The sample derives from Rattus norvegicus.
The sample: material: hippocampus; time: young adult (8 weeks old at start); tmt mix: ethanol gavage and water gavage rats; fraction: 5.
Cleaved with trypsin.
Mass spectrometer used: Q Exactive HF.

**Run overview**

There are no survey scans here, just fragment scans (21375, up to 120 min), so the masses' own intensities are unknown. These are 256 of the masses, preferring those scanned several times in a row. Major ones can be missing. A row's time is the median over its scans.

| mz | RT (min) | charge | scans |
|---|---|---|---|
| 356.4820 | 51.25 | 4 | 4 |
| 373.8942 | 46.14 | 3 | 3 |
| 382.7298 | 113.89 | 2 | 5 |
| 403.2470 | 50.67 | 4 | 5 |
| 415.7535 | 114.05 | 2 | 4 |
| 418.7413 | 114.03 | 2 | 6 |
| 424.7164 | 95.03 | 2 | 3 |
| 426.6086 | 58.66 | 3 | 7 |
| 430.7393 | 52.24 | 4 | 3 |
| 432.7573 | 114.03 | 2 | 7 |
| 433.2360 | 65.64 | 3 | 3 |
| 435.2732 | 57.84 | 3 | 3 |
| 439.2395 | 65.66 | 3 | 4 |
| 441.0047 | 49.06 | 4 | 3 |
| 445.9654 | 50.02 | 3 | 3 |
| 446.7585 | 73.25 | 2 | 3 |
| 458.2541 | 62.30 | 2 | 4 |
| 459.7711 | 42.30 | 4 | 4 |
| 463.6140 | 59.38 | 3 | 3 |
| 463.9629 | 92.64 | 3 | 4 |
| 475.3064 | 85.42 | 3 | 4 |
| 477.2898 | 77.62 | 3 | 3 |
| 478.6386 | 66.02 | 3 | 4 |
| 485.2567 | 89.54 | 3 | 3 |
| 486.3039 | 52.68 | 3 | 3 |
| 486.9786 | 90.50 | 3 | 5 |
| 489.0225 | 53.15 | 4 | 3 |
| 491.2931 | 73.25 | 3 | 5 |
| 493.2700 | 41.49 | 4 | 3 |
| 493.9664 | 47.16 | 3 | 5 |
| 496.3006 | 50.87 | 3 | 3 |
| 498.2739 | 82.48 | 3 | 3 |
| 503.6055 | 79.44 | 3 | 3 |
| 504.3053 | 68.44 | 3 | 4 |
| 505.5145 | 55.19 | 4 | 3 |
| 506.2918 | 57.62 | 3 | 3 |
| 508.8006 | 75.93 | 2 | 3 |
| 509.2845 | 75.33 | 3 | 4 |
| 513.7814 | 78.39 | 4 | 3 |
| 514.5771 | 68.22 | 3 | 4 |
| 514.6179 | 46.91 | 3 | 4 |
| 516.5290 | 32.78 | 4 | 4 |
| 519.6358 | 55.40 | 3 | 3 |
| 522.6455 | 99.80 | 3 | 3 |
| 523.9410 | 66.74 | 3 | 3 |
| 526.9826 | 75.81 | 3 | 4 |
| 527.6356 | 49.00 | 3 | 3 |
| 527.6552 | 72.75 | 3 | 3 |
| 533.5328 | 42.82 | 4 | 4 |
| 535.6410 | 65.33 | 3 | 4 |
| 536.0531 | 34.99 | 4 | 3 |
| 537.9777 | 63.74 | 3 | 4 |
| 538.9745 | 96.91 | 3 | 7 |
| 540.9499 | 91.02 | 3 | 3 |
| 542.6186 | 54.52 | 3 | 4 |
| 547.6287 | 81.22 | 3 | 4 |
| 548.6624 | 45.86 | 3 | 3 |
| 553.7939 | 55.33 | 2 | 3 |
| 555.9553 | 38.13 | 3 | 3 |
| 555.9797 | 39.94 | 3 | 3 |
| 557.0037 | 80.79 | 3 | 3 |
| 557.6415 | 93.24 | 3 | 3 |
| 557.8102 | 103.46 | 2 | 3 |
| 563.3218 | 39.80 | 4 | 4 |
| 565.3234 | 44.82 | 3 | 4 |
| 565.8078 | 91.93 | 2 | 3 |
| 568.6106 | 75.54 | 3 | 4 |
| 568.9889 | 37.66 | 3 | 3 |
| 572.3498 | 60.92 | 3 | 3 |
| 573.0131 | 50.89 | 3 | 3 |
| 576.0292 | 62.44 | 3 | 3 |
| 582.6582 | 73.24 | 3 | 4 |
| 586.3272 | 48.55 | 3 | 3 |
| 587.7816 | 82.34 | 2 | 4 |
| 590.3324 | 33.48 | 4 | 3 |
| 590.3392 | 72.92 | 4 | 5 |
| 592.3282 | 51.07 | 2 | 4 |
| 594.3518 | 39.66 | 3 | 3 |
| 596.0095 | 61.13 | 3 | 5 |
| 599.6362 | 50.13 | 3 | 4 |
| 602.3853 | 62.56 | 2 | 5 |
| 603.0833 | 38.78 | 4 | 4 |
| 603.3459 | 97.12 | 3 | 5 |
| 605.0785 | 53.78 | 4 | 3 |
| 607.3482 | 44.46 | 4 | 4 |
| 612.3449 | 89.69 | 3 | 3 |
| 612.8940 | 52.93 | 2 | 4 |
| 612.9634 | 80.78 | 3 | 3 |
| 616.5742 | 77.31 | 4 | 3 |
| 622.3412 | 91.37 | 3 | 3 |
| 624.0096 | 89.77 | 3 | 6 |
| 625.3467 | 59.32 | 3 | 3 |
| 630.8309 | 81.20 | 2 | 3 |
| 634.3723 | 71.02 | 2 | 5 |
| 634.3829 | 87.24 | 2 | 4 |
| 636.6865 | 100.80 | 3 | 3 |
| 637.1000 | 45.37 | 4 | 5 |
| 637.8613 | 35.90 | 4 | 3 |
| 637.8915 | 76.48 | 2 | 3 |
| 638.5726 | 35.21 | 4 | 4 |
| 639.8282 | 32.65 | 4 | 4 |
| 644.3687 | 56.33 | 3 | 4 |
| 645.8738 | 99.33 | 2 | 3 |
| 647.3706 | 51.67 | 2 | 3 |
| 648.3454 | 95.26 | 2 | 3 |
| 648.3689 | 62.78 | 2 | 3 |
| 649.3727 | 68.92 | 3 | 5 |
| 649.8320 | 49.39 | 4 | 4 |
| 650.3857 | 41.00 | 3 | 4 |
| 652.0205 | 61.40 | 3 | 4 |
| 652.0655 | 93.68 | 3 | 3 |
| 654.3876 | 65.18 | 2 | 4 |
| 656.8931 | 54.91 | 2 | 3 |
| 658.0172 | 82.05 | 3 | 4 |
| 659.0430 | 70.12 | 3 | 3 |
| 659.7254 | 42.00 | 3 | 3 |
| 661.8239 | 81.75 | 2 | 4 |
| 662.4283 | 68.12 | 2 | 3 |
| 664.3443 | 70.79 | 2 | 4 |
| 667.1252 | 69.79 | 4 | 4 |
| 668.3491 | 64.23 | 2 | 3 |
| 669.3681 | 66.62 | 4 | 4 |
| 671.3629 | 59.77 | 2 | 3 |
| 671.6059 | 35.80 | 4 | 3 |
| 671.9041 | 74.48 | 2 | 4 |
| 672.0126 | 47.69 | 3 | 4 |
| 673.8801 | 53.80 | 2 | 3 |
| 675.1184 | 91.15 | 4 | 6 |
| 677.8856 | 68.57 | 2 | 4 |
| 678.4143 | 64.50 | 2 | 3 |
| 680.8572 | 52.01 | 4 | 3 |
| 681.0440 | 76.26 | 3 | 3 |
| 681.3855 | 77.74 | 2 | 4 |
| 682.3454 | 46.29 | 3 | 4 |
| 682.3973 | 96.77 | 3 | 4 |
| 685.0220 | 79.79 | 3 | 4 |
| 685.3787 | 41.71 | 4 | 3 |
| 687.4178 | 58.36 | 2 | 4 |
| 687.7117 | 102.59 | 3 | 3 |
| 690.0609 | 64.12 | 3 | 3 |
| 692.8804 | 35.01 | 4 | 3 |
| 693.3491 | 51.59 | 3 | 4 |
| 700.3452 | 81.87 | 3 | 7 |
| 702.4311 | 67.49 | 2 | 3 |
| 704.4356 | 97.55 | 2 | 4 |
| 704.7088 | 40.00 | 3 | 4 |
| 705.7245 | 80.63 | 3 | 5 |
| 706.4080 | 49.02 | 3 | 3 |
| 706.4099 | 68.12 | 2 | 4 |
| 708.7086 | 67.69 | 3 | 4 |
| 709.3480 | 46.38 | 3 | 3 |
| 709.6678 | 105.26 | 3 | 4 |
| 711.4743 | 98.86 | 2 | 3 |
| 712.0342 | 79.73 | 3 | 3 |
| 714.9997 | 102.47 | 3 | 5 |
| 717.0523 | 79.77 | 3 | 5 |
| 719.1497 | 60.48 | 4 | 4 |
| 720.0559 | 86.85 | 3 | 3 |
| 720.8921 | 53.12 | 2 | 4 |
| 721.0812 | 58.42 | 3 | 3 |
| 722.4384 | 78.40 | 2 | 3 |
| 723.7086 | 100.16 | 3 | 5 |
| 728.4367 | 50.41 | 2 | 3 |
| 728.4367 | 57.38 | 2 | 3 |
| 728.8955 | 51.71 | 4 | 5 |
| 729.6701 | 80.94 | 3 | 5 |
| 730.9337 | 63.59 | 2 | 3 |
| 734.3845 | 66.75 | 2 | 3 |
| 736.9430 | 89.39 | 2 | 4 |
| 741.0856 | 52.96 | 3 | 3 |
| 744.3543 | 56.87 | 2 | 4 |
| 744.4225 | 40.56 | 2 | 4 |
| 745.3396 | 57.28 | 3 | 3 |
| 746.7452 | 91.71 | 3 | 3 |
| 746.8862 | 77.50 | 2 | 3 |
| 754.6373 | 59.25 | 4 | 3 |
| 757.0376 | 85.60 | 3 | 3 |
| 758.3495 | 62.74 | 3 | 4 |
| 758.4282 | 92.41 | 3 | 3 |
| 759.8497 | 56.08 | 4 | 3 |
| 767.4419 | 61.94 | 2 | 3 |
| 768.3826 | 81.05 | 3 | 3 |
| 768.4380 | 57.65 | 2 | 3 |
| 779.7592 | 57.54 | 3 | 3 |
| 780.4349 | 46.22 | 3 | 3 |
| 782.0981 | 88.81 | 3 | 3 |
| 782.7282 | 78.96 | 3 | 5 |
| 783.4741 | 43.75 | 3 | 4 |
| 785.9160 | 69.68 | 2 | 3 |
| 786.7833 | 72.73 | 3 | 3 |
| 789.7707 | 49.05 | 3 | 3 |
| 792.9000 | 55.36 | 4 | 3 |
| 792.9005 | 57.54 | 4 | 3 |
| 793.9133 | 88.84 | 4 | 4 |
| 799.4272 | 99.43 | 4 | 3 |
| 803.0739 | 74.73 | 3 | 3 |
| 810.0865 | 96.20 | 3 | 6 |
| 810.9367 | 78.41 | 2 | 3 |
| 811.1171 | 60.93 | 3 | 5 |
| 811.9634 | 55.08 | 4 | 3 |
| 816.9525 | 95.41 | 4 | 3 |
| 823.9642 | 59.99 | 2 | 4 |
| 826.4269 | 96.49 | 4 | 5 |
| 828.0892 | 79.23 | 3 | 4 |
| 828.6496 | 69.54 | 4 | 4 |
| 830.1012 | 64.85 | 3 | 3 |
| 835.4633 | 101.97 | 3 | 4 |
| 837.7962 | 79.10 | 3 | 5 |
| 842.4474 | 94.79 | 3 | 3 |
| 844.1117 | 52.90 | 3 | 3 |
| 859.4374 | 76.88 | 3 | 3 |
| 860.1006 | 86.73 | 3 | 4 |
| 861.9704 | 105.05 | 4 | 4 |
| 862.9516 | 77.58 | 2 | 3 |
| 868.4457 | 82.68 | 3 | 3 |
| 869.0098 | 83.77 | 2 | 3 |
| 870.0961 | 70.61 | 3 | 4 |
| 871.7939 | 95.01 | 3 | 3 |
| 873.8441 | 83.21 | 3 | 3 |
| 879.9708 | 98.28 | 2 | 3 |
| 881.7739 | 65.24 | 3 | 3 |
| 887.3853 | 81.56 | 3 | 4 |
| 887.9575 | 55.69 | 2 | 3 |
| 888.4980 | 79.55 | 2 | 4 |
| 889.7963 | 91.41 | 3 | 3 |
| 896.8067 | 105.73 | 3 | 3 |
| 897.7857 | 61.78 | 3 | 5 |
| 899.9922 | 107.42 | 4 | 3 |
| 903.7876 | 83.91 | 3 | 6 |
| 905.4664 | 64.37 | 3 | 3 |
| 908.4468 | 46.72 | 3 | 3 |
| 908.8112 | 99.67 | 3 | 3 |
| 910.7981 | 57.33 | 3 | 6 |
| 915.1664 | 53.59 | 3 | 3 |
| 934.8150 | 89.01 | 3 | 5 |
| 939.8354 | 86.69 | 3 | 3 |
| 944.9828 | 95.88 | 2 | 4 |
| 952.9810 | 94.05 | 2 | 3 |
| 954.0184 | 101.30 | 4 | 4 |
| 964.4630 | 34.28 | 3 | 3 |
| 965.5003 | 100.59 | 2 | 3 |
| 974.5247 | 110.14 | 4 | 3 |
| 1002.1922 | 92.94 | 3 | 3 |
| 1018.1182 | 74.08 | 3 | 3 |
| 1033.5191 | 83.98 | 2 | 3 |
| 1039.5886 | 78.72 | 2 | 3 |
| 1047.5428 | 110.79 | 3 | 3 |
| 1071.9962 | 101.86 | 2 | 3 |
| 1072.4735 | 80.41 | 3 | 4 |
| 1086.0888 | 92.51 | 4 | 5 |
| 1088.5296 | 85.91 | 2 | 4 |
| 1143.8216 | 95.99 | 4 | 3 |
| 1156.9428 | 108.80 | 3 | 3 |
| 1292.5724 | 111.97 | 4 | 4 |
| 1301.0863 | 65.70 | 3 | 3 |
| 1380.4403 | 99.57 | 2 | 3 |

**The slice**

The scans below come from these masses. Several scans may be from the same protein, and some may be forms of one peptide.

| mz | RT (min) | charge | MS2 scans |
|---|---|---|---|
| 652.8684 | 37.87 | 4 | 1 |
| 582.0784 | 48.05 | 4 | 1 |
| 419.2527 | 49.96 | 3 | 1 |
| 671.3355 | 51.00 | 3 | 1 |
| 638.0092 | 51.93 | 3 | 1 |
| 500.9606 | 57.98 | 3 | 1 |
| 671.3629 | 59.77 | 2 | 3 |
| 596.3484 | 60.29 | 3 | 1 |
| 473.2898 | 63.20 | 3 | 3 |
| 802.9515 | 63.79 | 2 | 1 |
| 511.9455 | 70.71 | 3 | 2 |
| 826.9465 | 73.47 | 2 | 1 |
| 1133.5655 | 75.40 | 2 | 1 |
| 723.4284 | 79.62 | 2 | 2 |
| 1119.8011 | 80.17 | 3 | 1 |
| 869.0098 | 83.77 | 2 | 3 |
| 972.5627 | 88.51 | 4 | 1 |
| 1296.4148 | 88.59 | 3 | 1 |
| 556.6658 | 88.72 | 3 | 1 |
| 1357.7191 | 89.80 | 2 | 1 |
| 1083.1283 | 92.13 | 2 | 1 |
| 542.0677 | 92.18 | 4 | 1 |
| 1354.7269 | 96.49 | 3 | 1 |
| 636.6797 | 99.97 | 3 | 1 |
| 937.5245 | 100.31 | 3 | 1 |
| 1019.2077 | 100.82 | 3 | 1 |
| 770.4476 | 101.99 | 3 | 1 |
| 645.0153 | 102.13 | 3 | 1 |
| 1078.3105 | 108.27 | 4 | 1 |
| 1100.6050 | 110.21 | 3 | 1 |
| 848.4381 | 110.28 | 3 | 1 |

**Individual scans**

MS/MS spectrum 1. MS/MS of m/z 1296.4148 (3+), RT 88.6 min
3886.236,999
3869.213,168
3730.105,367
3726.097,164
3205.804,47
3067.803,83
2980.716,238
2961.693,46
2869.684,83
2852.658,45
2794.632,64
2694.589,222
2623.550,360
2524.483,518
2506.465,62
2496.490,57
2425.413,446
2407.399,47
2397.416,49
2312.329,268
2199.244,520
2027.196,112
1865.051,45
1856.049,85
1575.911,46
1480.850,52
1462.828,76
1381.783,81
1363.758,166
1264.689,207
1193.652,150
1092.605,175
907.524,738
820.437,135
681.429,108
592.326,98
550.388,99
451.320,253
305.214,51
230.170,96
Best candidate: (tmtpro)-TADLDK(tmtpro)EVNK(tmtpro)GDILVVATGQPEMVK(tmtpro)
Match probability: 0.99
Source protein: C-1-tetrahydrofolate synthase, cytoplasmic (Mthfd1, P27653)
Peaks accounted for: intact tag at 305.214, y1 at 451.320, y2 at 550.388, b3 at 592.326, y3 at 681.429, b5 at 820.437, y5 at 907.524, y7 at 1092.605, y8 at 1193.652, y9 at 1264.689, y10 at 1363.758, b7 at 1381.783, y11 at 1462.828, b8 at 1480.850, y12 at 1575.911, b10 at 2027.196, b12 at 2199.244, b13 at 2312.329, a14 at 2397.416, y17 at 2407.399, b14 at 2425.413, a15 at 2496.490, y18 at 2506.465, b15 at 2524.483, b16 at 2623.550, b17 at 2694.589, b19 at 2852.658, b20 at 2980.716, y20 at 3067.803

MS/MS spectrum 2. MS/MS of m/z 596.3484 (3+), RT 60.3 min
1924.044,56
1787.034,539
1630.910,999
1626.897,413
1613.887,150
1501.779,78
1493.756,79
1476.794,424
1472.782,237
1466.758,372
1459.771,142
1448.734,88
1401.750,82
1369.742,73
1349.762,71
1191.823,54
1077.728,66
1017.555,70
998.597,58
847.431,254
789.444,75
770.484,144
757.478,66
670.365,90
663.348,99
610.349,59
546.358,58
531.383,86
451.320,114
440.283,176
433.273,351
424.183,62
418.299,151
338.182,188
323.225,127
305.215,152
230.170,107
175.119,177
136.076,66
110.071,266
Best candidate: (tmtpro)-LQNELDK(tmtpro)YR
Match probability: 0.99
Source protein: cGMP-dependent protein kinase (Prkg1, A0A8I6A9E8)
Peaks accounted for: Imm-Y at 136.076, y1 at 175.119, intact tag at 305.215, y2 at 338.182, b1 at 418.299, b2 at 546.358, y3 at 770.484, b4 at 789.444, y5 at 998.597, b6 at 1017.555, y8 at 1369.742, p at 1787.034

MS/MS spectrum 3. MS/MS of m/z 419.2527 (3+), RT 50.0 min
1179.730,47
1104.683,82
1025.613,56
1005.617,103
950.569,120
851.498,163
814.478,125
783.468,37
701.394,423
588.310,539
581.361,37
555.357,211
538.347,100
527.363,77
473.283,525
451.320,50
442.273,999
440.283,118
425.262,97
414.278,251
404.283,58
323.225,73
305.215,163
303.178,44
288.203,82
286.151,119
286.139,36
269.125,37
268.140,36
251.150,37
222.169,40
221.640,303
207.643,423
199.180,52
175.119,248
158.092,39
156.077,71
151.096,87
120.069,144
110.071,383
Best candidate: (tmtpro)-HLLDGIQR
Match probability: 0.99
Source protein: Cysteine sulfinic acid decarboxylase (Csad, Q64611)
Peaks accounted for: Imm-H at 110.071, y1-NH3 at 158.092, y1 at 175.119, b1++ at 221.640, LDG internal at 286.139, y2-NH3 at 286.151, y2 at 303.178, intact tag at 305.215, a1 at 414.278, b1 at 442.273, y4 at 473.283, a2 at 527.363, b2 at 555.357, y5 at 588.310, y6 at 701.394, b4 at 783.468, y7 at 814.478

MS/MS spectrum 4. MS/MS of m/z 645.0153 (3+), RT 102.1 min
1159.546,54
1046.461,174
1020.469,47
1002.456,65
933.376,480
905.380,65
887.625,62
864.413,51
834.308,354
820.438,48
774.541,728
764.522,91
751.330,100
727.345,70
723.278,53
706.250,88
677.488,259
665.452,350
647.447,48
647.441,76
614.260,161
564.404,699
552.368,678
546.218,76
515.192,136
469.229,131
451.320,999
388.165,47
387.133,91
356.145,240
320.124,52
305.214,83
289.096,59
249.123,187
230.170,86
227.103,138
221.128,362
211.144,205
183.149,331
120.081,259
Best candidate: TFFPEEISSMVLTK(tmtpro)
Match probability: 0.99
Source protein: Heat shock-related 70 kDa protein 2 (Hspa2, P14659)
Peaks accounted for: Imm-F at 120.081, a2 at 221.128, b2 at 249.123, intact tag at 305.214, PEE internal at 356.145, y1 at 451.320, PEEI internal at 469.229, y2 at 552.368, y3-H2O at 647.441, y3 at 665.452, b6 at 751.330, y4 at 764.522, b7 at 864.413, b9-H2O at 1020.469

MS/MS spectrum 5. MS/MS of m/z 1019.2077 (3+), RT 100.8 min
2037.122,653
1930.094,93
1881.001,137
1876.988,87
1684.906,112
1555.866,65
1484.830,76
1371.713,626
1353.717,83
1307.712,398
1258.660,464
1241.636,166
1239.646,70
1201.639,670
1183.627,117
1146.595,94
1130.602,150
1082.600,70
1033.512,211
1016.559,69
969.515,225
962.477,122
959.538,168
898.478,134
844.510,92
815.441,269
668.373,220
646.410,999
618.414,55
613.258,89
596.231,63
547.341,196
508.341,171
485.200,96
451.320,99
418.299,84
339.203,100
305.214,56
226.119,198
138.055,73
Best candidate: (tmtpro)-LEVPTDGNAGLLAEPQIAM(ox)FC(cam)GK(tmtpro)
Match probability: 0.99
Source protein: Amyloid-beta precursor protein (App, P08592)
Peaks accounted for: PQ internal at 226.119, intact tag at 305.214, PQI internal at 339.203, b1 at 418.299, y1 at 451.320, PTDGN internal at 485.200, y2 at 508.341, b2 at 547.341, a3 at 618.414, b3 at 646.410, y3 at 668.373, y4 at 815.441, b5 at 844.510, y5-CH4SO at 898.478, b6 at 959.538, y5 at 962.477, y6-CH4SO at 969.515, b7 at 1016.559, y6 at 1033.512, y7-CH4SO at 1082.600, b8 at 1130.602, y7 at 1146.595, b9-H2O at 1183.627, b9 at 1201.639, b10-NH3 at 1241.636, b10 at 1258.660, y9-CH4SO at 1307.712, y9 at 1371.713, b12 at 1484.830, b13 at 1555.866, b14 at 1684.906

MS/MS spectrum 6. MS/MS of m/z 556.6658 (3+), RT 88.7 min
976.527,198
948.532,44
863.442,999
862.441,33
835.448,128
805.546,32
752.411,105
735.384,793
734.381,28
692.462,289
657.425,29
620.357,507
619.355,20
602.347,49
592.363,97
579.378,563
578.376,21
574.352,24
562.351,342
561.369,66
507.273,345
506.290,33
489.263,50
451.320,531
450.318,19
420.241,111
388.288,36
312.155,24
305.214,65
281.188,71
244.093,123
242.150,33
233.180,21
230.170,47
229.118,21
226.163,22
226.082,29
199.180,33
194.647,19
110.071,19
Best candidate: (tmtpro)-DSLDQLLQK(tmtpro)
Match probability: 0.99
Source protein: Zinc finger ZZ-type and EF-hand domain containing 1 (Zzef1, D3ZG78)
Peaks accounted for: y1++ at 226.163, LD internal at 229.118, QL internal at 242.150, DQ internal at 244.093, intact tag at 305.214, b1 at 420.241, y1 at 451.320, b2-H2O at 489.263, b2 at 507.273, y2-H2O at 561.369, y2-NH3 at 562.351, y2 at 579.378, a3 at 592.363, b3-H2O at 602.347, b3 at 620.357, y3 at 692.462, b4 at 735.384, y4 at 805.546, a5 at 835.448, b5 at 863.442, a6 at 948.532, b6 at 976.527

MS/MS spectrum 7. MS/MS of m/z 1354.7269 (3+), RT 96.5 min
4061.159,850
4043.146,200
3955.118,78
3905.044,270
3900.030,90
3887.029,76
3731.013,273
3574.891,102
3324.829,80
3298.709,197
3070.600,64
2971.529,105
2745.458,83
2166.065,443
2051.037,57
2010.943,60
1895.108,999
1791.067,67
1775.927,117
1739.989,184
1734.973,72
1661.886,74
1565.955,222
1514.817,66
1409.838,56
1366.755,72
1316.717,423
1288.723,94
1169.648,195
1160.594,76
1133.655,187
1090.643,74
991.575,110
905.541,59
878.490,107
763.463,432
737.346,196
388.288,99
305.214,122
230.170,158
Best candidate: (tmtpro)-GEMDK(tmtpro)FPTFNFEDPK(tmtpro)FEVLDK(tmtpro)PQS
Match probability: 0.90
Source protein: ATP synthase peripheral stalk subunit F6, mitochondrial (Atp5pf, P21571)
Peaks accounted for: intact tag at 305.214, b4 at 737.346, y4 at 763.463, y5 at 878.490, PK(tmtpro)FEV internal at 905.541, y6 at 991.575, y7 at 1090.643, b5 at 1169.648, a6 at 1288.723, b6 at 1316.717, y9 at 1366.755, b8 at 1514.817, b9 at 1661.886, b10 at 1775.927

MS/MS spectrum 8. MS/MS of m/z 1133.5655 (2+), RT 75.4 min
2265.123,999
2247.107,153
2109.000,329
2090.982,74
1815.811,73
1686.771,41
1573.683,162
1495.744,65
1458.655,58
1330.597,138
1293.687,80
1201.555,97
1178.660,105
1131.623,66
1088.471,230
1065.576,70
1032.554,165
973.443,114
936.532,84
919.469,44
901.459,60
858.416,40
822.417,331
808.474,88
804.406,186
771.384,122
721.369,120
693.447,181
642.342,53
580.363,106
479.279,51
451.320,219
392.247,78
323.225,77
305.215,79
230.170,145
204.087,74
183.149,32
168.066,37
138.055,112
Best candidate: (tmtpro)-SSYESDDLEQDLEK(tmtpro)
Match probability: 0.99
Source protein: Angiotensin-converting enzyme (Ace, P47820)
Peaks accounted for: intact tag at 305.215, b1 at 392.247, y1 at 451.320, b2 at 479.279, y2 at 580.363, b3 at 642.342, y3 at 693.447, b4 at 771.384, y4 at 808.474, b5 at 858.416, y5 at 936.532, b6 at 973.443, y6 at 1065.576, b7 at 1088.471, y7 at 1178.660, b8 at 1201.555, y8 at 1293.687, b9 at 1330.597, b10 at 1458.655, y10 at 1495.744, b11 at 1573.683, b12 at 1686.771, b13 at 1815.811

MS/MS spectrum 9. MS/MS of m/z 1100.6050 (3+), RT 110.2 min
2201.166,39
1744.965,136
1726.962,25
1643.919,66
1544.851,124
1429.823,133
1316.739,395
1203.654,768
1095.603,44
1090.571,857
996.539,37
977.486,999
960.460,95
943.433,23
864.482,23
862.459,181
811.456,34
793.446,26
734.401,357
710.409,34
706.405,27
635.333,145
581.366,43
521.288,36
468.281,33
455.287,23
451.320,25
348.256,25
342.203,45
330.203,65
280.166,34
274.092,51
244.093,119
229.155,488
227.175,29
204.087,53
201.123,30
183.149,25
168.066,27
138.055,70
Best candidate: (tmtpro)-SENVQDLLLLDVTPLSLGIETAGGVMTPL
Match probability: 0.99
Source protein: Heat shock-related 70 kDa protein 2 (Hspa2, P14659)
Peaks accounted for: VT internal at 201.123, LL internal at 227.175, y2 at 229.155, EN internal at 244.093, y3 at 330.203, DLL internal at 342.203, DLLL internal at 455.287, PLSLG internal at 468.281, b2 at 521.288, PLSLGI internal at 581.366, b3 at 635.333, a4 at 706.405, b4 at 734.401, b5 at 862.459, b6-NH3 at 960.460, b6 at 977.486, b7 at 1090.571, b8 at 1203.654, b9 at 1316.739, b10 at 1429.823, b11 at 1544.851, b12 at 1643.919, b13-H2O at 1726.962, b13 at 1744.965

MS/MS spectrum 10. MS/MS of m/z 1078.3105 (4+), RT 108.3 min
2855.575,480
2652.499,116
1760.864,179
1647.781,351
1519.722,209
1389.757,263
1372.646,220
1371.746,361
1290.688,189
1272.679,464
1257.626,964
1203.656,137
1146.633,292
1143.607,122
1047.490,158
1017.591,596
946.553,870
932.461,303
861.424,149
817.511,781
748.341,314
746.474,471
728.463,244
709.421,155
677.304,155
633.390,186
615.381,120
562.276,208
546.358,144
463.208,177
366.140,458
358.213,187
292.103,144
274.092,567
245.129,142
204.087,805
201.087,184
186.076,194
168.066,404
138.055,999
Best candidate: (tmtpro)-QISLAEAEGSVPFLVSATSGTTVLGAFDPLDAIADVC(cam)QR
Match probability: 0.99
Source protein: Cysteine sulfinic acid decarboxylase (Csad, Q64611)
Peaks accounted for: AE internal at 201.087, PF internal at 245.129, PFL internal at 358.213, y3 at 463.208, b2 at 546.358, y4 at 562.276, b3-H2O at 615.381, b3 at 633.390, y5 at 677.304, b4-H2O at 728.463, b4 at 746.474, y6 at 748.341, b5 at 817.511, y7 at 861.424, y8 at 932.461, b6 at 946.553, b7 at 1017.591, y9 at 1047.490, b8 at 1146.633, b9 at 1203.656, y11 at 1257.626, b10-H2O at 1272.679, b10 at 1290.688, b11-H2O at 1371.746, y12 at 1372.646, b11 at 1389.757, y13 at 1519.722, y15 at 1647.781, y16 at 1760.864

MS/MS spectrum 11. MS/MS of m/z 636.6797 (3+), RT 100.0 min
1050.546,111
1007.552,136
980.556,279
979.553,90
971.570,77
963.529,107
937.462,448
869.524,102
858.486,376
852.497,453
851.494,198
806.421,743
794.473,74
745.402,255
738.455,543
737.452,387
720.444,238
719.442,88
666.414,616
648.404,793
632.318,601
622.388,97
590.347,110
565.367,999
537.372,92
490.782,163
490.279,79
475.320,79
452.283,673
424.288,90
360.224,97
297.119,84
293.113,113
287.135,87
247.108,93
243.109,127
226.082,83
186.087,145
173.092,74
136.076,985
Best candidate: (tmtpro)-AVDTDMIILPC(cam)LSR
Match probability: 0.99
Source protein: Zinc finger ZZ-type and EF-hand domain containing 1 (Zzef1, D3ZG78)
Peaks accounted for: b2 at 475.320, b3 at 590.347, y5 at 632.318, y6 at 745.402, b5 at 806.421, y7 at 858.486, b6 at 937.462, y8 at 971.570, b7 at 1050.546

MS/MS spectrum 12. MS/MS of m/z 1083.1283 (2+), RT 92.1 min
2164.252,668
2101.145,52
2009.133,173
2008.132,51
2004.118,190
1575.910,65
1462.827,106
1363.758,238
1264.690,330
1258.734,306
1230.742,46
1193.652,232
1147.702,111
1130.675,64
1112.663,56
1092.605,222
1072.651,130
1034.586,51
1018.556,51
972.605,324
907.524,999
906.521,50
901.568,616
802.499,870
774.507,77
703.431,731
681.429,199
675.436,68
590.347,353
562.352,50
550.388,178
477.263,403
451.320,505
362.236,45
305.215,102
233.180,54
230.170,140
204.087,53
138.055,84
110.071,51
Relative to scan 1, this peptide measures about 1721.98 Da lighter. Recurring here: that scan's y3, y5, y7, y8, y9, y10, y11 and y12. Shifted by that mass: scan 1's b12 to 477.263 (b2 here), b13 to 590.347 (b3 here), b14 to 703.431 (b4 here), b15 to 802.499 (b5 here), b16 to 901.568 (b6 here).
Best candidate: (tmtpro)-GDILVVATGQPEMVK(tmtpro)
Match probability: 0.99
Source protein: C-1-tetrahydrofolate synthase, cytoplasmic (Mthfd1, P27653)
Peaks accounted for: intact tag at 305.215, b1 at 362.236, y1 at 451.320, b2 at 477.263, y2 at 550.388, a3 at 562.352, b3 at 590.347, a4 at 675.436, y3 at 681.429, b4 at 703.431, a5 at 774.507, b5 at 802.499, b6 at 901.568, y5 at 907.524, b7 at 972.605, y6-NH3 at 1018.556, y7 at 1092.605, b9-H2O at 1112.663, b9 at 1130.675, y8 at 1193.652, a10 at 1230.742, b10 at 1258.734, y9 at 1264.690, y10 at 1363.758, y11 at 1462.827, y12 at 1575.910

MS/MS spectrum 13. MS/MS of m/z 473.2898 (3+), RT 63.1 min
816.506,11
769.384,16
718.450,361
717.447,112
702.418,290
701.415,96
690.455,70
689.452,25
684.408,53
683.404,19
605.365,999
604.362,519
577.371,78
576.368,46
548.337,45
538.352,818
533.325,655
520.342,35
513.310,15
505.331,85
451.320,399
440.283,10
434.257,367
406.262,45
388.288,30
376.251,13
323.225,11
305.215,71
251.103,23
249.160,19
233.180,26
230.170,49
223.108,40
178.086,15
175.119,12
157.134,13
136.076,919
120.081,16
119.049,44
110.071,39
Best candidate: (tmtpro)-EVAIYSK(tmtpro)
Match probability: 0.99
Source protein: Guanine nucleotide-binding protein subunit beta-5 (Gnb5, P62882)
Peaks accounted for: Imm-Y at 136.076, YS-CO internal at 223.108, YS internal at 251.103, intact tag at 305.215, a1 at 406.262, b1 at 434.257, y1 at 451.320, a2 at 505.331, y2-H2O at 520.342, b2 at 533.325, y2 at 538.352, a3 at 576.368, b3 at 604.362, y3-H2O at 683.404, a4 at 689.452, y3 at 701.415, b4 at 717.447

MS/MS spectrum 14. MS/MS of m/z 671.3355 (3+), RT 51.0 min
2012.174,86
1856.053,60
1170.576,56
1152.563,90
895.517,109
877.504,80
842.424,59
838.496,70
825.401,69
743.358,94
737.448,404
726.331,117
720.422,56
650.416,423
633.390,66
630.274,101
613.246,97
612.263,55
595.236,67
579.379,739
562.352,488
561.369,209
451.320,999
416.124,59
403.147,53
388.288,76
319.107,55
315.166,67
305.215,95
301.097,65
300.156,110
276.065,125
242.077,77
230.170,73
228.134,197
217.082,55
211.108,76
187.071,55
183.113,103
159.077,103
Best candidate: LNSEGELVDC(cam)GTSAQK(tmtpro)
Match probability: 0.99
Source protein: Sepiapterin reductase (Spr, P18297)
Peaks accounted for: GT internal at 159.077, EG internal at 187.071, b2-NH3 at 211.108, SE internal at 217.082, b2 at 228.134, DC(cam) internal at 276.065, GEL internal at 300.156, C(cam)GT-H2O internal at 301.097, intact tag at 305.215, b3 at 315.166, C(cam)GT internal at 319.107, SEGE internal at 403.147, y1 at 451.320, y2-H2O at 561.369, y2-NH3 at 562.352, y2 at 579.379, b6-H2O at 612.263, b6-NH3 at 613.246, b6 at 630.274, y3-NH3 at 633.390, y3 at 650.416, y4-NH3 at 720.422, b7-NH3 at 726.331, y4 at 737.448, b7 at 743.358, b8-NH3 at 825.401, y5 at 838.496, b8 at 842.424, y6-H2O at 877.504, y6 at 895.517, y8-H2O at 1152.563, y8 at 1170.576

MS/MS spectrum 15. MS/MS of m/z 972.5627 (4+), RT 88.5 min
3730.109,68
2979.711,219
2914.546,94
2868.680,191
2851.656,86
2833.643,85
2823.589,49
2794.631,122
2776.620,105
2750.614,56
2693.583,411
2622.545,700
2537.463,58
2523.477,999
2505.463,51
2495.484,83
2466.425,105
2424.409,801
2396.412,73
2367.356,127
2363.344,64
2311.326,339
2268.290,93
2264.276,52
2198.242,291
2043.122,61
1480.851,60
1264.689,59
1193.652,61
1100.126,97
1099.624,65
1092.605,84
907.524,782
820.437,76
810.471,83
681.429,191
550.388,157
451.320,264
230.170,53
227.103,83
The same neutral mass as scan 1, in a different charge state and at about the same time. Shared peaks include that scan's b8, y1, y2, y3, y5, y7, y8 and y9.
Best candidate: (tmtpro)-TADLDK(tmtpro)EVNK(tmtpro)GDILVVATGQPEMVK(tmtpro)
Match probability: 0.90
Source protein: C-1-tetrahydrofolate synthase, cytoplasmic (Mthfd1, P27653)
Peaks accounted for: y1 at 451.320, y2 at 550.388, y3 at 681.429, y4 at 810.471, b5 at 820.437, y5 at 907.524, y7 at 1092.605, b12++ at 1100.126, y8 at 1193.652, y9 at 1264.689, b8 at 1480.851

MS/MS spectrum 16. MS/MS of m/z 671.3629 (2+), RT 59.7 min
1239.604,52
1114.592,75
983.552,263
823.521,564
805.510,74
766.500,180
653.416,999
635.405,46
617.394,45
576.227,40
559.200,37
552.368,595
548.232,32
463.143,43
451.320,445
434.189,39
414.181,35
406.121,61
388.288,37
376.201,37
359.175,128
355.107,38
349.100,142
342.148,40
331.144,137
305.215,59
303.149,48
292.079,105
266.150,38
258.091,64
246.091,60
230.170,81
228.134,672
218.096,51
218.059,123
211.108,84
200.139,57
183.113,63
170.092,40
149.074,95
Best candidate: INMC(cam)GLTTK(tmtpro)
Match probability: 0.99
Source protein: Aspartate aminotransferase, cytoplasmic (Got1, P13221)
Peaks accounted for: a2 at 200.139, b2-NH3 at 211.108, C(cam)G internal at 218.059, NM-CO internal at 218.096, b2 at 228.134, NM internal at 246.091, MC(cam) internal at 292.079, intact tag at 305.215, C(cam)GL internal at 331.144, b3-NH3 at 342.148, MC(cam)G internal at 349.100, b3 at 359.175, NMC(cam) internal at 406.121, y1 at 451.320, NMC(cam)G internal at 463.143, a5 at 548.232, y2 at 552.368, b5-NH3 at 559.200, b5 at 576.227, y3-H2O at 635.405, y3 at 653.416, y4 at 766.500, y5-H2O at 805.510, y5 at 823.521, y6 at 983.552, y7 at 1114.592

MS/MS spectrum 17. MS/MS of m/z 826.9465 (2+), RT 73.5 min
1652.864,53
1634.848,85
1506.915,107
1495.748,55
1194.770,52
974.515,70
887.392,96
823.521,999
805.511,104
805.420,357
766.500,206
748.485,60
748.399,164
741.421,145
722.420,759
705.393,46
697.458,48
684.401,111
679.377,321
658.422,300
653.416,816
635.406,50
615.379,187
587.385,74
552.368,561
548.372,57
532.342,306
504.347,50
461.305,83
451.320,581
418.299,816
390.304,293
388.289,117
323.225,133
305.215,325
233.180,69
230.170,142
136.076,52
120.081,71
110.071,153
Relative to scan 16, the neutral mass is about 311.17 Da heavier. The peaks in common include that scan's y1, y2, y3, y4 and y5. Moved by the same mass: that scan's b5 to 887.392.
Best candidate: (tmtpro)-INM(ox)C(triox)GLTTK(tmtpro)
Match probability: 0.90
Source protein: Aspartate aminotransferase, cytoplasmic (Got1, P13221)
Peaks accounted for: intact tag at 305.215, a1 at 390.304, b1 at 418.299, y1 at 451.320, a2 at 504.347, b2 at 532.342, y2 at 552.368, b3-CH4SO at 615.379, y3-H2O at 635.406, y3 at 653.416, b3 at 679.377, y4-H2O at 748.485, y4 at 766.500, y5-H2O at 805.511, y5 at 823.521, b5 at 887.392, y6 at 974.515

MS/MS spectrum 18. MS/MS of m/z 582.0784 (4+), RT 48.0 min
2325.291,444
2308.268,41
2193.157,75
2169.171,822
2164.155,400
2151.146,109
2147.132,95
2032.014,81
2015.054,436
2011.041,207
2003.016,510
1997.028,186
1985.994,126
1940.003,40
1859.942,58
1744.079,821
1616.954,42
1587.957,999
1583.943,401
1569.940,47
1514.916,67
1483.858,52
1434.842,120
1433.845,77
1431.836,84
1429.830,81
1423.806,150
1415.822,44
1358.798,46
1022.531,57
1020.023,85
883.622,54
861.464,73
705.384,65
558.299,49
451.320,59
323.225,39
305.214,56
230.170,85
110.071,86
Best candidate: no peptide assigned

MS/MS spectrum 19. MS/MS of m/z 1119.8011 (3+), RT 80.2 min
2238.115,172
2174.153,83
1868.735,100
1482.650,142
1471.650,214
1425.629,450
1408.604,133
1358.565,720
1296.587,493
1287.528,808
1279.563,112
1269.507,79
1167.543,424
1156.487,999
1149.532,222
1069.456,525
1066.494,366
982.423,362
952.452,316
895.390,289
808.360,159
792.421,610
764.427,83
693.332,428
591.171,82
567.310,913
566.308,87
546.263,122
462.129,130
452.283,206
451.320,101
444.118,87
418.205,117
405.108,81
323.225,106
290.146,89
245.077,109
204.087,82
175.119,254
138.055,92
Best candidate: (tmtpro)-FDPQC(cam)NTEEGC(cam)DELAMSSSSDFQQDR
Match probability: 0.99
Source protein: Zinc finger ZZ-type and EF-hand domain containing 1 (Zzef1, D3ZG78)
Peaks accounted for: y1 at 175.119, DE internal at 245.077, y2 at 290.146, C(cam)DE internal at 405.108, y3 at 418.205, b1 at 452.283, EGC(cam)D internal at 462.129, y4 at 546.263, b2 at 567.310, y5 at 693.332, a4 at 764.427, b4 at 792.421, y6 at 808.360, y7 at 895.390, b5 at 952.452, y8 at 982.423, b6 at 1066.494, y9 at 1069.456, b7-H2O at 1149.532, y10 at 1156.487, b7 at 1167.543, y11-H2O at 1269.507, b8-NH3 at 1279.563, y11 at 1287.528, b8 at 1296.587, y12 at 1358.565, b9-NH3 at 1408.604, b9 at 1425.629, y13 at 1471.650, b10 at 1482.650, b13-H2O at 1868.735

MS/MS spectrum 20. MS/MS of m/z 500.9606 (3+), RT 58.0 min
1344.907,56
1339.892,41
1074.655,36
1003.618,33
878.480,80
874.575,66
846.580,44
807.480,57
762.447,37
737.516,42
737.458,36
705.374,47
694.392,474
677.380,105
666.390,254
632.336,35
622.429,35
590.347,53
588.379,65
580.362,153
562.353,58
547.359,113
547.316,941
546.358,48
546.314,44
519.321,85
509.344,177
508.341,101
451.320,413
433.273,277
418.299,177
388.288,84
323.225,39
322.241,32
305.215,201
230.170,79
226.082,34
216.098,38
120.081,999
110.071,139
Best candidate: (tmtpro)-QNFINEK(tmtpro)
Match probability: 0.99
Source protein: receptor protein serine/threonine kinase (Bmpr2, F1LQC5)
Peaks accounted for: Imm-F at 120.081, intact tag at 305.215, b1 at 433.273, y1 at 451.320, a2 at 519.321, b2 at 547.316, y2-H2O at 562.353, y2 at 580.362, a3 at 666.390, y3-NH3 at 677.380

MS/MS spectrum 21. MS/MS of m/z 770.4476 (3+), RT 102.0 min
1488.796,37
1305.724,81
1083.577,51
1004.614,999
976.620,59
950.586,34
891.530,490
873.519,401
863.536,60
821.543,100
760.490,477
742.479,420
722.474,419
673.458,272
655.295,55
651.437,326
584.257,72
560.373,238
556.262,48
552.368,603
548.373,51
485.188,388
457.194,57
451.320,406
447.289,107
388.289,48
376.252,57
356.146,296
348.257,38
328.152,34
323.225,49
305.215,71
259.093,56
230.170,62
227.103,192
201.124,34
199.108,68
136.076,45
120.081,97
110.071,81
Best candidate: (tmtpro)-AAILSMLPEEEVAVTK(tmtpro)
Match probability: 0.99
Source protein: Tetratricopeptide repeat protein 39B (Ttc39b, D3ZC96)
Peaks accounted for: PE-CO internal at 199.108, LS internal at 201.124, PE internal at 227.103, EE internal at 259.093, intact tag at 305.215, a1 at 348.257, PEE internal at 356.146, b1 at 376.252, b2 at 447.289, y1 at 451.320, PEEE internal at 485.188, y2 at 552.368, b3 at 560.373, PEEEV internal at 584.257, y3 at 651.437, PEEEVA internal at 655.295, b4 at 673.458, y4 at 722.474, b5-H2O at 742.479, b5 at 760.490, y5 at 821.543, a6 at 863.536, b6-H2O at 873.519, b6 at 891.530, y6 at 950.586, a7 at 976.620, b7 at 1004.614, y9 at 1305.724, b11 at 1488.796

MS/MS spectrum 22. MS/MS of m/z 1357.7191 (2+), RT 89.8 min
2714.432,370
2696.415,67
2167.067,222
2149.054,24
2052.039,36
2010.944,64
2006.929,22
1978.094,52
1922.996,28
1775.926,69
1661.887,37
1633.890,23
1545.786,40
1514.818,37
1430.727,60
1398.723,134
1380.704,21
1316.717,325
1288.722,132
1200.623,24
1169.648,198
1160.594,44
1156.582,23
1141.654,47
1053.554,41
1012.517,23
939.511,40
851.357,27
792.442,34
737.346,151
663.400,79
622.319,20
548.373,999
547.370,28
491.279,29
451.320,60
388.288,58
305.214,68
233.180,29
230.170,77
Compared with scan 7, the neutral mass is about 1347.74 Da lighter. The peaks in common include scan 7's b4, b5, b6, b8, b9 and b10.
Best candidate: (tmtpro)-GEMDK(tmtpro)FPTFNFEDPK(tmtpro)
Match probability: 0.99
Source protein: ATP synthase peripheral stalk subunit F6, mitochondrial (Atp5pf, P21571)
Peaks accounted for: intact tag at 305.214, y1 at 451.320, b2 at 491.279, y2 at 548.373, b3 at 622.319, y3 at 663.400, b4 at 737.346, y4 at 792.442, y5 at 939.511, y6 at 1053.554, a5 at 1141.654, b5 at 1169.648, y7 at 1200.623, a6 at 1288.722, b6 at 1316.717, y9-H2O at 1380.704, y9 at 1398.723, b8 at 1514.818, y10 at 1545.786, a9 at 1633.890, b9 at 1661.887, b10 at 1775.926, b11 at 1922.996, y11 at 1978.094, b12 at 2052.039, b13-H2O at 2149.054, b13 at 2167.067, p at 2714.432

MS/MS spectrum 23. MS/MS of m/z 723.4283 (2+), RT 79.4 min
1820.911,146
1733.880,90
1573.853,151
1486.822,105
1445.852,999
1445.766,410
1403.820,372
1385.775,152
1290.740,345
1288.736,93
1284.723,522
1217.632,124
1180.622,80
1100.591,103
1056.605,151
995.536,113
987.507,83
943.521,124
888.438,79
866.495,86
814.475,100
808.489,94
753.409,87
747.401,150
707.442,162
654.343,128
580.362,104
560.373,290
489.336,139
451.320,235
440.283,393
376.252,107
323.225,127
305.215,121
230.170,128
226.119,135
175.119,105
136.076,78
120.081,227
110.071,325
Best candidate: (tmtpro)-FVSDIEK(tmtpro)
Match probability: 0.70
Alternatives: (tmtpro)-SVDFIEK(tmtpro) (confidence 0.10); (tmtpro)-SLM(ox)TIEK(tmtpro) (confidence 0.05)
Different peptides fit this precursor.
Source protein: Nuclear transcription factor, X-box binding 1 (Nfx1, A0ABK0M1C8), if the peptide is right
Fragments explained for the leading candidate: Imm-F at 120.081, intact tag at 305.215, y1 at 451.320, y2 at 580.362, b4 at 753.409, b5 at 866.495, b6 at 995.536, p at 1445.852

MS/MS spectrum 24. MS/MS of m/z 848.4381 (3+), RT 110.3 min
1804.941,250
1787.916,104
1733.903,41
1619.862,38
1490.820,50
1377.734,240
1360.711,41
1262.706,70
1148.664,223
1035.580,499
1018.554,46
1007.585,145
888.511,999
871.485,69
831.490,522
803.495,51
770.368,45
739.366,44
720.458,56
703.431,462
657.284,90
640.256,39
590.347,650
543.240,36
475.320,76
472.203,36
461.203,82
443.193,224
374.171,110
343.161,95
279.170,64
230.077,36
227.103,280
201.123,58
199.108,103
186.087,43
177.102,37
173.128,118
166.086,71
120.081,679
Best candidate: (tmtpro)-GLDLQGFLNDLENAPEFSIF
Match probability: 0.99
Source protein: Aspartate aminotransferase, cytoplasmic (Got1, P13221)
Peaks accounted for: Imm-F at 120.081, y1 at 166.086, SI-CO internal at 173.128, QG internal at 186.087, PE-CO internal at 199.108, SI internal at 201.123, PE internal at 227.103, ND internal at 230.077, y2 at 279.170, LND internal at 343.161, PEF internal at 374.171, PEFS internal at 461.203, NDLE internal at 472.203, b2 at 475.320, b3 at 590.347, b4 at 703.431, y6 at 739.366, a5 at 803.495, b5 at 831.490, b6-NH3 at 871.485, b6 at 888.511, a7 at 1007.585, b7-NH3 at 1018.554, b7 at 1035.580, b8 at 1148.664, b9 at 1262.706, b10-NH3 at 1360.711, b10 at 1377.734, b11 at 1490.820, b12 at 1619.862, b13 at 1733.903, b14-NH3 at 1787.916, b14 at 1804.941

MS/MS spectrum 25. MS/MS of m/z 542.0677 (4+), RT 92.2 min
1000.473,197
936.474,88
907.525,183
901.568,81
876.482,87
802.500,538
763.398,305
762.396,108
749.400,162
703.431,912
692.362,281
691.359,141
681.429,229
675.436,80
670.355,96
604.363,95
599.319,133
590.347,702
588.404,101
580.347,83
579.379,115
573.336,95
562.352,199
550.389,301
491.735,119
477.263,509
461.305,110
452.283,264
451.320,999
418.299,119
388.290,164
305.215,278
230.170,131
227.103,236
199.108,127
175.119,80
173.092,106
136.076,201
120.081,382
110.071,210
Same neutral mass as scan 12, in a different charge state and at about the same time. Recurring here: scan 12's b3, b4, b5, b6, y1, y2, y3 and y5.
Best candidate: (tmtpro)-GDILVVATGQPEMVK(tmtpro)
Match probability: 0.99
Source protein: C-1-tetrahydrofolate synthase, cytoplasmic (Mthfd1, P27653)
Peaks accounted for: AT internal at 173.092, PE-CO internal at 199.108, PE internal at 227.103, intact tag at 305.215, y1 at 451.320, b2 at 477.263, y2 at 550.389, a3 at 562.352, b3 at 590.347, a4 at 675.436, y3 at 681.429, b4 at 703.431, b5 at 802.500, b6 at 901.568, y5 at 907.525

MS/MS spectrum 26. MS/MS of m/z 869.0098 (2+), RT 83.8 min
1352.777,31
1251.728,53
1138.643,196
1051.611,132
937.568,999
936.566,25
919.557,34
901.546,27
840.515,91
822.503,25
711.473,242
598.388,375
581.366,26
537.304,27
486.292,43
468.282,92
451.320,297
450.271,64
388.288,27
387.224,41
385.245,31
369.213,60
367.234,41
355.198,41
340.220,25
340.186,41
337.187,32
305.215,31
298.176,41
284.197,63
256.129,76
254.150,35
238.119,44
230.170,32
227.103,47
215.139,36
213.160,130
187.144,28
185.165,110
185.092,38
Best candidate: IVATTLSNPELFK(tmtpro)
Match probability: 0.99
Source protein: Aspartate aminotransferase, cytoplasmic (Got1, P13221)
Peaks accounted for: a2 at 185.165, TL-CO internal at 187.144, b2 at 213.160, TL internal at 215.139, PE internal at 227.103, b3 at 284.197, intact tag at 305.215, PEL internal at 340.186, b4-H2O at 367.234, b4 at 385.245, ATTL internal at 387.224, y1 at 451.320, b5-H2O at 468.282, b5 at 486.292, b6-H2O at 581.366, y2 at 598.388, y3 at 711.473, y4-H2O at 822.503, y4 at 840.515, y5-H2O at 919.557, y5 at 937.568, y6 at 1051.611, y7 at 1138.643, y8 at 1251.728, y9 at 1352.777

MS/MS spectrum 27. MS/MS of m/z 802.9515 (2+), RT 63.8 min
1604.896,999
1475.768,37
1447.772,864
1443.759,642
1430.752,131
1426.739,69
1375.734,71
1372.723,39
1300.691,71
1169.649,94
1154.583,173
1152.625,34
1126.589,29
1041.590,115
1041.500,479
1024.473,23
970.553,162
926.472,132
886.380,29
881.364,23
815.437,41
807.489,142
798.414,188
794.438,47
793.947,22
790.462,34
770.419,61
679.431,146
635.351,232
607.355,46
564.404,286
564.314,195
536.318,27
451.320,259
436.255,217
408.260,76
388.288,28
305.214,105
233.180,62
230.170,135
Best candidate: (tmtpro)-MQAYQDIK(tmtpro)
Match probability: 0.99
Source protein: Glycoprotein m6b (Gpm6b, A0A0G2JZB8)
Peaks accounted for: intact tag at 305.214, a1 at 408.260, b1 at 436.255, y1 at 451.320, a2 at 536.318, b2 at 564.314, y2 at 564.404, a3 at 607.355, b3 at 635.351, y3 at 679.431, a4 at 770.419, y4-NH3 at 790.462, p-H2O++ at 793.947, p-NH3++ at 794.438, b4 at 798.414, y4 at 807.489, b5 at 926.472, y5 at 970.553, b6-NH3 at 1024.473, b6 at 1041.500, y6 at 1041.590, a7 at 1126.589, y7-NH3 at 1152.625, b7 at 1154.583, y7 at 1169.649, p at 1604.896

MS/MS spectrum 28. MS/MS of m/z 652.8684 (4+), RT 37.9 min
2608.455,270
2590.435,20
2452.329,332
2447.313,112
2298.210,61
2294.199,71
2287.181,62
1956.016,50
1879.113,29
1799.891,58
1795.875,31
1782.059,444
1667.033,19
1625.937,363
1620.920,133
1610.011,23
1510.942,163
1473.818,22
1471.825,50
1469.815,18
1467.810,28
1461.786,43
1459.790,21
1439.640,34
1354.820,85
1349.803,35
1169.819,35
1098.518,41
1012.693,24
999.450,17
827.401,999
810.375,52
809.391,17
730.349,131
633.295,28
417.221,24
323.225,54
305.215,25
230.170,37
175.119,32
Best candidate: (tmtpro)-K(tmtpro)K(tmtpro)PEDVGDPPSENQR
Match probability: 0.99
Source protein: POC1 centriolar protein homolog B (Poc1b, D3ZW91)
Peaks accounted for: y1 at 175.119, intact tag at 305.215, y3 at 417.221, y5 at 633.295, y6 at 730.349, y7-H2O at 809.391, y7-NH3 at 810.375, y7 at 827.401, y9 at 999.450, y10 at 1098.518, b2 at 1169.819, y13 at 1439.640, b5 at 1510.942, b6 at 1610.011, b7 at 1667.033, b8 at 1782.059, b9 at 1879.113, p at 2608.455

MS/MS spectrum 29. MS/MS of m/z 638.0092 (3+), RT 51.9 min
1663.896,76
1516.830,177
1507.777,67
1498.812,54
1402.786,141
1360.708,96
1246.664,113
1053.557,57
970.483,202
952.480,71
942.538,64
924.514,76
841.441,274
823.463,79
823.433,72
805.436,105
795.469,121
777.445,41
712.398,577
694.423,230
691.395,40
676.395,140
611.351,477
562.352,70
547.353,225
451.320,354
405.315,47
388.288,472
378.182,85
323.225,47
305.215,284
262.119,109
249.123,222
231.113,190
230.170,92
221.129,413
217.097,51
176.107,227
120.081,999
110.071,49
Best candidate: FTFNK(tmtpro)EETC(cam)K(tmtpro)
Match probability: 0.99
Source protein: Transmembrane 9 superfamily member 2 (Tm9sf2, Q66HG5)
Peaks accounted for: Imm-F at 120.081, a2 at 221.129, b2-H2O at 231.113, b2 at 249.123, FN internal at 262.119, intact tag at 305.215, b3-H2O at 378.182, y1 at 451.320, NK(tmtpro) internal at 547.353, K(tmtpro)E internal at 562.352, y2 at 611.351, NK(tmtpro)E internal at 676.395, K(tmtpro)EE internal at 691.395, FNK(tmtpro) internal at 694.423, y3 at 712.398, TFNK(tmtpro) internal at 795.469, NK(tmtpro)EE internal at 805.436, y4-H2O at 823.433, FNK(tmtpro)E internal at 823.463, y4 at 841.441, b5 at 942.538, y5-H2O at 952.480, y5 at 970.483, y6 at 1402.786, y7-H2O at 1498.812, y7 at 1516.830, y8 at 1663.896

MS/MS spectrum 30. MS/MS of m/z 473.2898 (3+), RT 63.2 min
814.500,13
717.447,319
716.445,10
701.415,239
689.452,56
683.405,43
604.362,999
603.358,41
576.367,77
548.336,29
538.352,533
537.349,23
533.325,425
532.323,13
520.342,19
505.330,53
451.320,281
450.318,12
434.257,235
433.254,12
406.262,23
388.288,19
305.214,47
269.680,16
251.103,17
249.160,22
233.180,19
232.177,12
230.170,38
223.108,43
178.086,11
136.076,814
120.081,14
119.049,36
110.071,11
The same precursor as scan 13 and at about the same time. Shared peaks include that scan's b1, b2, b3, b4, y1, y2 and y3.
Best candidate: (tmtpro)-EVAIYSK(tmtpro)
Match probability: 0.99
Source protein: Guanine nucleotide-binding protein subunit beta-5 (Gnb5, P62882)
Peaks accounted for: Imm-Y at 136.076, YS-CO internal at 223.108, YS internal at 251.103, y2++ at 269.680, intact tag at 305.214, a1 at 406.262, b1 at 434.257, y1 at 451.320, a2 at 505.330, y2-H2O at 520.342, b2 at 533.325, y2 at 538.352, a3 at 576.367, b3 at 604.362, y3-H2O at 683.405, a4 at 689.452, y3 at 701.415, b4 at 717.447, y4 at 814.500

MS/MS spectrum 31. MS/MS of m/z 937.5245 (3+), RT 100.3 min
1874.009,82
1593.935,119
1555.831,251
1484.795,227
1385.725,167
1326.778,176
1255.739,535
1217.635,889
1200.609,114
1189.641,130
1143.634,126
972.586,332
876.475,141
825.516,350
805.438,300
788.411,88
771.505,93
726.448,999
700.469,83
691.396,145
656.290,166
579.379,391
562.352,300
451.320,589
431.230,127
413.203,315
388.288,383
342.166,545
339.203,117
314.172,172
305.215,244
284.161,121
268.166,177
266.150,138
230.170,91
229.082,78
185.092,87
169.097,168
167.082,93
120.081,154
Best candidate: (ac)-ADLANEEK(tmtpro)PAVAPSVFVFQK(tmtpro)
Match probability: 0.99
Source protein: Ran-binding protein 3 (rCG_44996, A6KQV6)
Peaks accounted for: Imm-F at 120.081, PS-H2O internal at 167.082, PA internal at 169.097, PS internal at 185.092, b2 at 229.082, PSV-H2O internal at 266.150, PAV internal at 268.166, PSV internal at 284.161, intact tag at 305.215, a3 at 314.172, PAVA internal at 339.203, b3 at 342.166, b4 at 413.203, PSVF internal at 431.230, y1 at 451.320, y2-NH3 at 562.352, y2 at 579.379, b6 at 656.290, EEK(tmtpro) internal at 691.396, K(tmtpro)PAV internal at 700.469, y3 at 726.448, NEEK(tmtpro) internal at 805.438, y4 at 825.516, y5 at 972.586, a8 at 1189.641, b8-NH3 at 1200.609, b8 at 1217.635, y8 at 1255.739, y9 at 1326.778, b10 at 1385.725, b11 at 1484.795, b12 at 1555.831, y12 at 1593.935

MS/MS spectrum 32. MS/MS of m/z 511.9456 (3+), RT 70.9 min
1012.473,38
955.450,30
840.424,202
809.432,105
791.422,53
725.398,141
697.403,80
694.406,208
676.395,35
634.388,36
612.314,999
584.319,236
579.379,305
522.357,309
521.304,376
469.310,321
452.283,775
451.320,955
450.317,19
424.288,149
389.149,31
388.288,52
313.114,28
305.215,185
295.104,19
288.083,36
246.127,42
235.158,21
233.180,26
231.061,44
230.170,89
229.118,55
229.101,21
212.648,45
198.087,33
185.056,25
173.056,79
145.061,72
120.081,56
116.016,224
Best candidate: (tmtpro)-FDAAMNEK(tmtpro)
Match probability: 0.80
Source protein: Dynein, axonemal, heavy chain 8 (Dnah8, F1MAM6), if the peptide is right
Peaks accounted for: Imm-F at 120.081, intact tag at 305.215, DAAM internal at 389.149, a1 at 424.288, y1 at 451.320, b1 at 452.283, y3-H2O at 676.395, y3 at 694.406, b5 at 840.424

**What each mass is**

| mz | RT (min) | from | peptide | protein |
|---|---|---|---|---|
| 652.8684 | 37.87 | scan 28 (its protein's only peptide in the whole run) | (tmtpro)-K(tmtpro)K(tmtpro)PEDVGDPPSENQR | Poc1b (rests on one peptide) |
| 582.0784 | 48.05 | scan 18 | unlabelled | - |
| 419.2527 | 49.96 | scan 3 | (tmtpro)-HLLDGIQR | Csad |
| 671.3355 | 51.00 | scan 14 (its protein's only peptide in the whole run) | LNSEGELVDC(cam)GTSAQK(tmtpro) | Spr (rests on one peptide) |
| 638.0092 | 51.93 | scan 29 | FTFNK(tmtpro)EETC(cam)K(tmtpro) | Tm9sf2 |
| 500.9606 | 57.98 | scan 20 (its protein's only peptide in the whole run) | (tmtpro)-QNFINEK(tmtpro) | Bmpr2 (rests on one peptide) |
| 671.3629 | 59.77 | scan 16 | INMC(cam)GLTTK(tmtpro) | Got1 |
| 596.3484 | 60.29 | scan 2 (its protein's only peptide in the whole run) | (tmtpro)-LQNELDK(tmtpro)YR | Prkg1 (rests on one peptide) |
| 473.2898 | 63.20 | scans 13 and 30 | (tmtpro)-EVAIYSK(tmtpro) | Gnb5 |
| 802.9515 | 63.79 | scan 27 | (tmtpro)-MQAYQDIK(tmtpro) | Gpm6b |
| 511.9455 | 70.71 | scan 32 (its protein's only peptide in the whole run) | (tmtpro)-FDAAMNEK(tmtpro) (uncertain) | Dnah8, if the peptide is right (rests on one peptide) |
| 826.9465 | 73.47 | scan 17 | (tmtpro)-INM(ox)C(triox)GLTTK(tmtpro) | Got1 |
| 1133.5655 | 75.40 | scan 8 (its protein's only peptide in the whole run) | (tmtpro)-SSYESDDLEQDLEK(tmtpro) | Ace (rests on one peptide) |
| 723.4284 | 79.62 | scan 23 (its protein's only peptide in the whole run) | (tmtpro)-FVSDIEK(tmtpro) (uncertain) | Nfx1, if the peptide is right (rests on one peptide) |
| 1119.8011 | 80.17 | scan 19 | (tmtpro)-FDPQC(cam)NTEEGC(cam)DELAMSSSSDFQQDR | Zzef1 |
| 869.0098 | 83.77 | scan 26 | IVATTLSNPELFK(tmtpro) | Got1 |
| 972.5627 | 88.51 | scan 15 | (tmtpro)-TADLDK(tmtpro)EVNK(tmtpro)GDILVVATGQPEMVK(tmtpro) | Mthfd1 |
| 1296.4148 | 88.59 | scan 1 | (tmtpro)-TADLDK(tmtpro)EVNK(tmtpro)GDILVVATGQPEMVK(tmtpro) | Mthfd1 |
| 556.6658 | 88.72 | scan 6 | (tmtpro)-DSLDQLLQK(tmtpro) | Zzef1 |
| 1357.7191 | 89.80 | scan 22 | (tmtpro)-GEMDK(tmtpro)FPTFNFEDPK(tmtpro) | Atp5pf |
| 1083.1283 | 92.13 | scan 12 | (tmtpro)-GDILVVATGQPEMVK(tmtpro) | Mthfd1 |
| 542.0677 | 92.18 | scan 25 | (tmtpro)-GDILVVATGQPEMVK(tmtpro) | Mthfd1 |
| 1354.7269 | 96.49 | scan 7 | (tmtpro)-GEMDK(tmtpro)FPTFNFEDPK(tmtpro)FEVLDK(tmtpro)PQS | Atp5pf |
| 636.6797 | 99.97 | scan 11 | (tmtpro)-AVDTDMIILPC(cam)LSR | Zzef1 |
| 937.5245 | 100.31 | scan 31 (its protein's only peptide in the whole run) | (ac)-ADLANEEK(tmtpro)PAVAPSVFVFQK(tmtpro) | Ran-binding protein 3 (A6KQV6) (rests on one peptide) |
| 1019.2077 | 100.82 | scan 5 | (tmtpro)-LEVPTDGNAGLLAEPQIAM(ox)FC(cam)GK(tmtpro) | App |
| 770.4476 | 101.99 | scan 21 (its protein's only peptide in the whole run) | (tmtpro)-AAILSMLPEEEVAVTK(tmtpro) | Ttc39b (rests on one peptide) |
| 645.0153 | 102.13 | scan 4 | TFFPEEISSMVLTK(tmtpro) | Hspa2 |
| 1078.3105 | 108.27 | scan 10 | (tmtpro)-QISLAEAEGSVPFLVSATSGTTVLGAFDPLDAIADVC(cam)QR | Csad |
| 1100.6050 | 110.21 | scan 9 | (tmtpro)-SENVQDLLLLDVTPLSLGIETAGGVMTPL | Hspa2 |
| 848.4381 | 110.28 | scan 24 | (tmtpro)-GLDLQGFLNDLENAPEFSIF | Got1 |

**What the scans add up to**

- Scans 1, 12, 15 and 25: 2 peptides of C-1-tetrahydrofolate synthase, cytoplasmic (Mthfd1, P27653). These scans cover residues 199-223 of its 935 residues.
- Scans 3 and 10: 2 peptides of Cysteine sulfinic acid decarboxylase (Csad, Q64611). These scans cover residues 227-265 and 288-295 of its 493 residues.
- Scans 4 and 9: 2 peptides of Heat shock-related 70 kDa protein 2 (Hspa2, P14659). These scans cover residues 114-127 and 388-416 of its 633 residues.
- Scans 6, 11 and 19: 3 peptides of Zinc finger ZZ-type and EF-hand domain containing 1 (Zzef1, D3ZG78). These scans cover residues 221-229, 2540-2553 and 2734-2759 of its 2965 residues.
- Scans 7 and 22: 2 peptides of ATP synthase peripheral stalk subunit F6, mitochondrial (Atp5pf, P21571). These scans cover residues 85-108 of its 108 residues.
- Scans 16, 17, 24 and 26: 3 peptides of Aspartate aminotransferase, cytoplasmic (Got1, P13221). These scans cover residues 168-187, 306-318 and 388-396 of its 413 residues.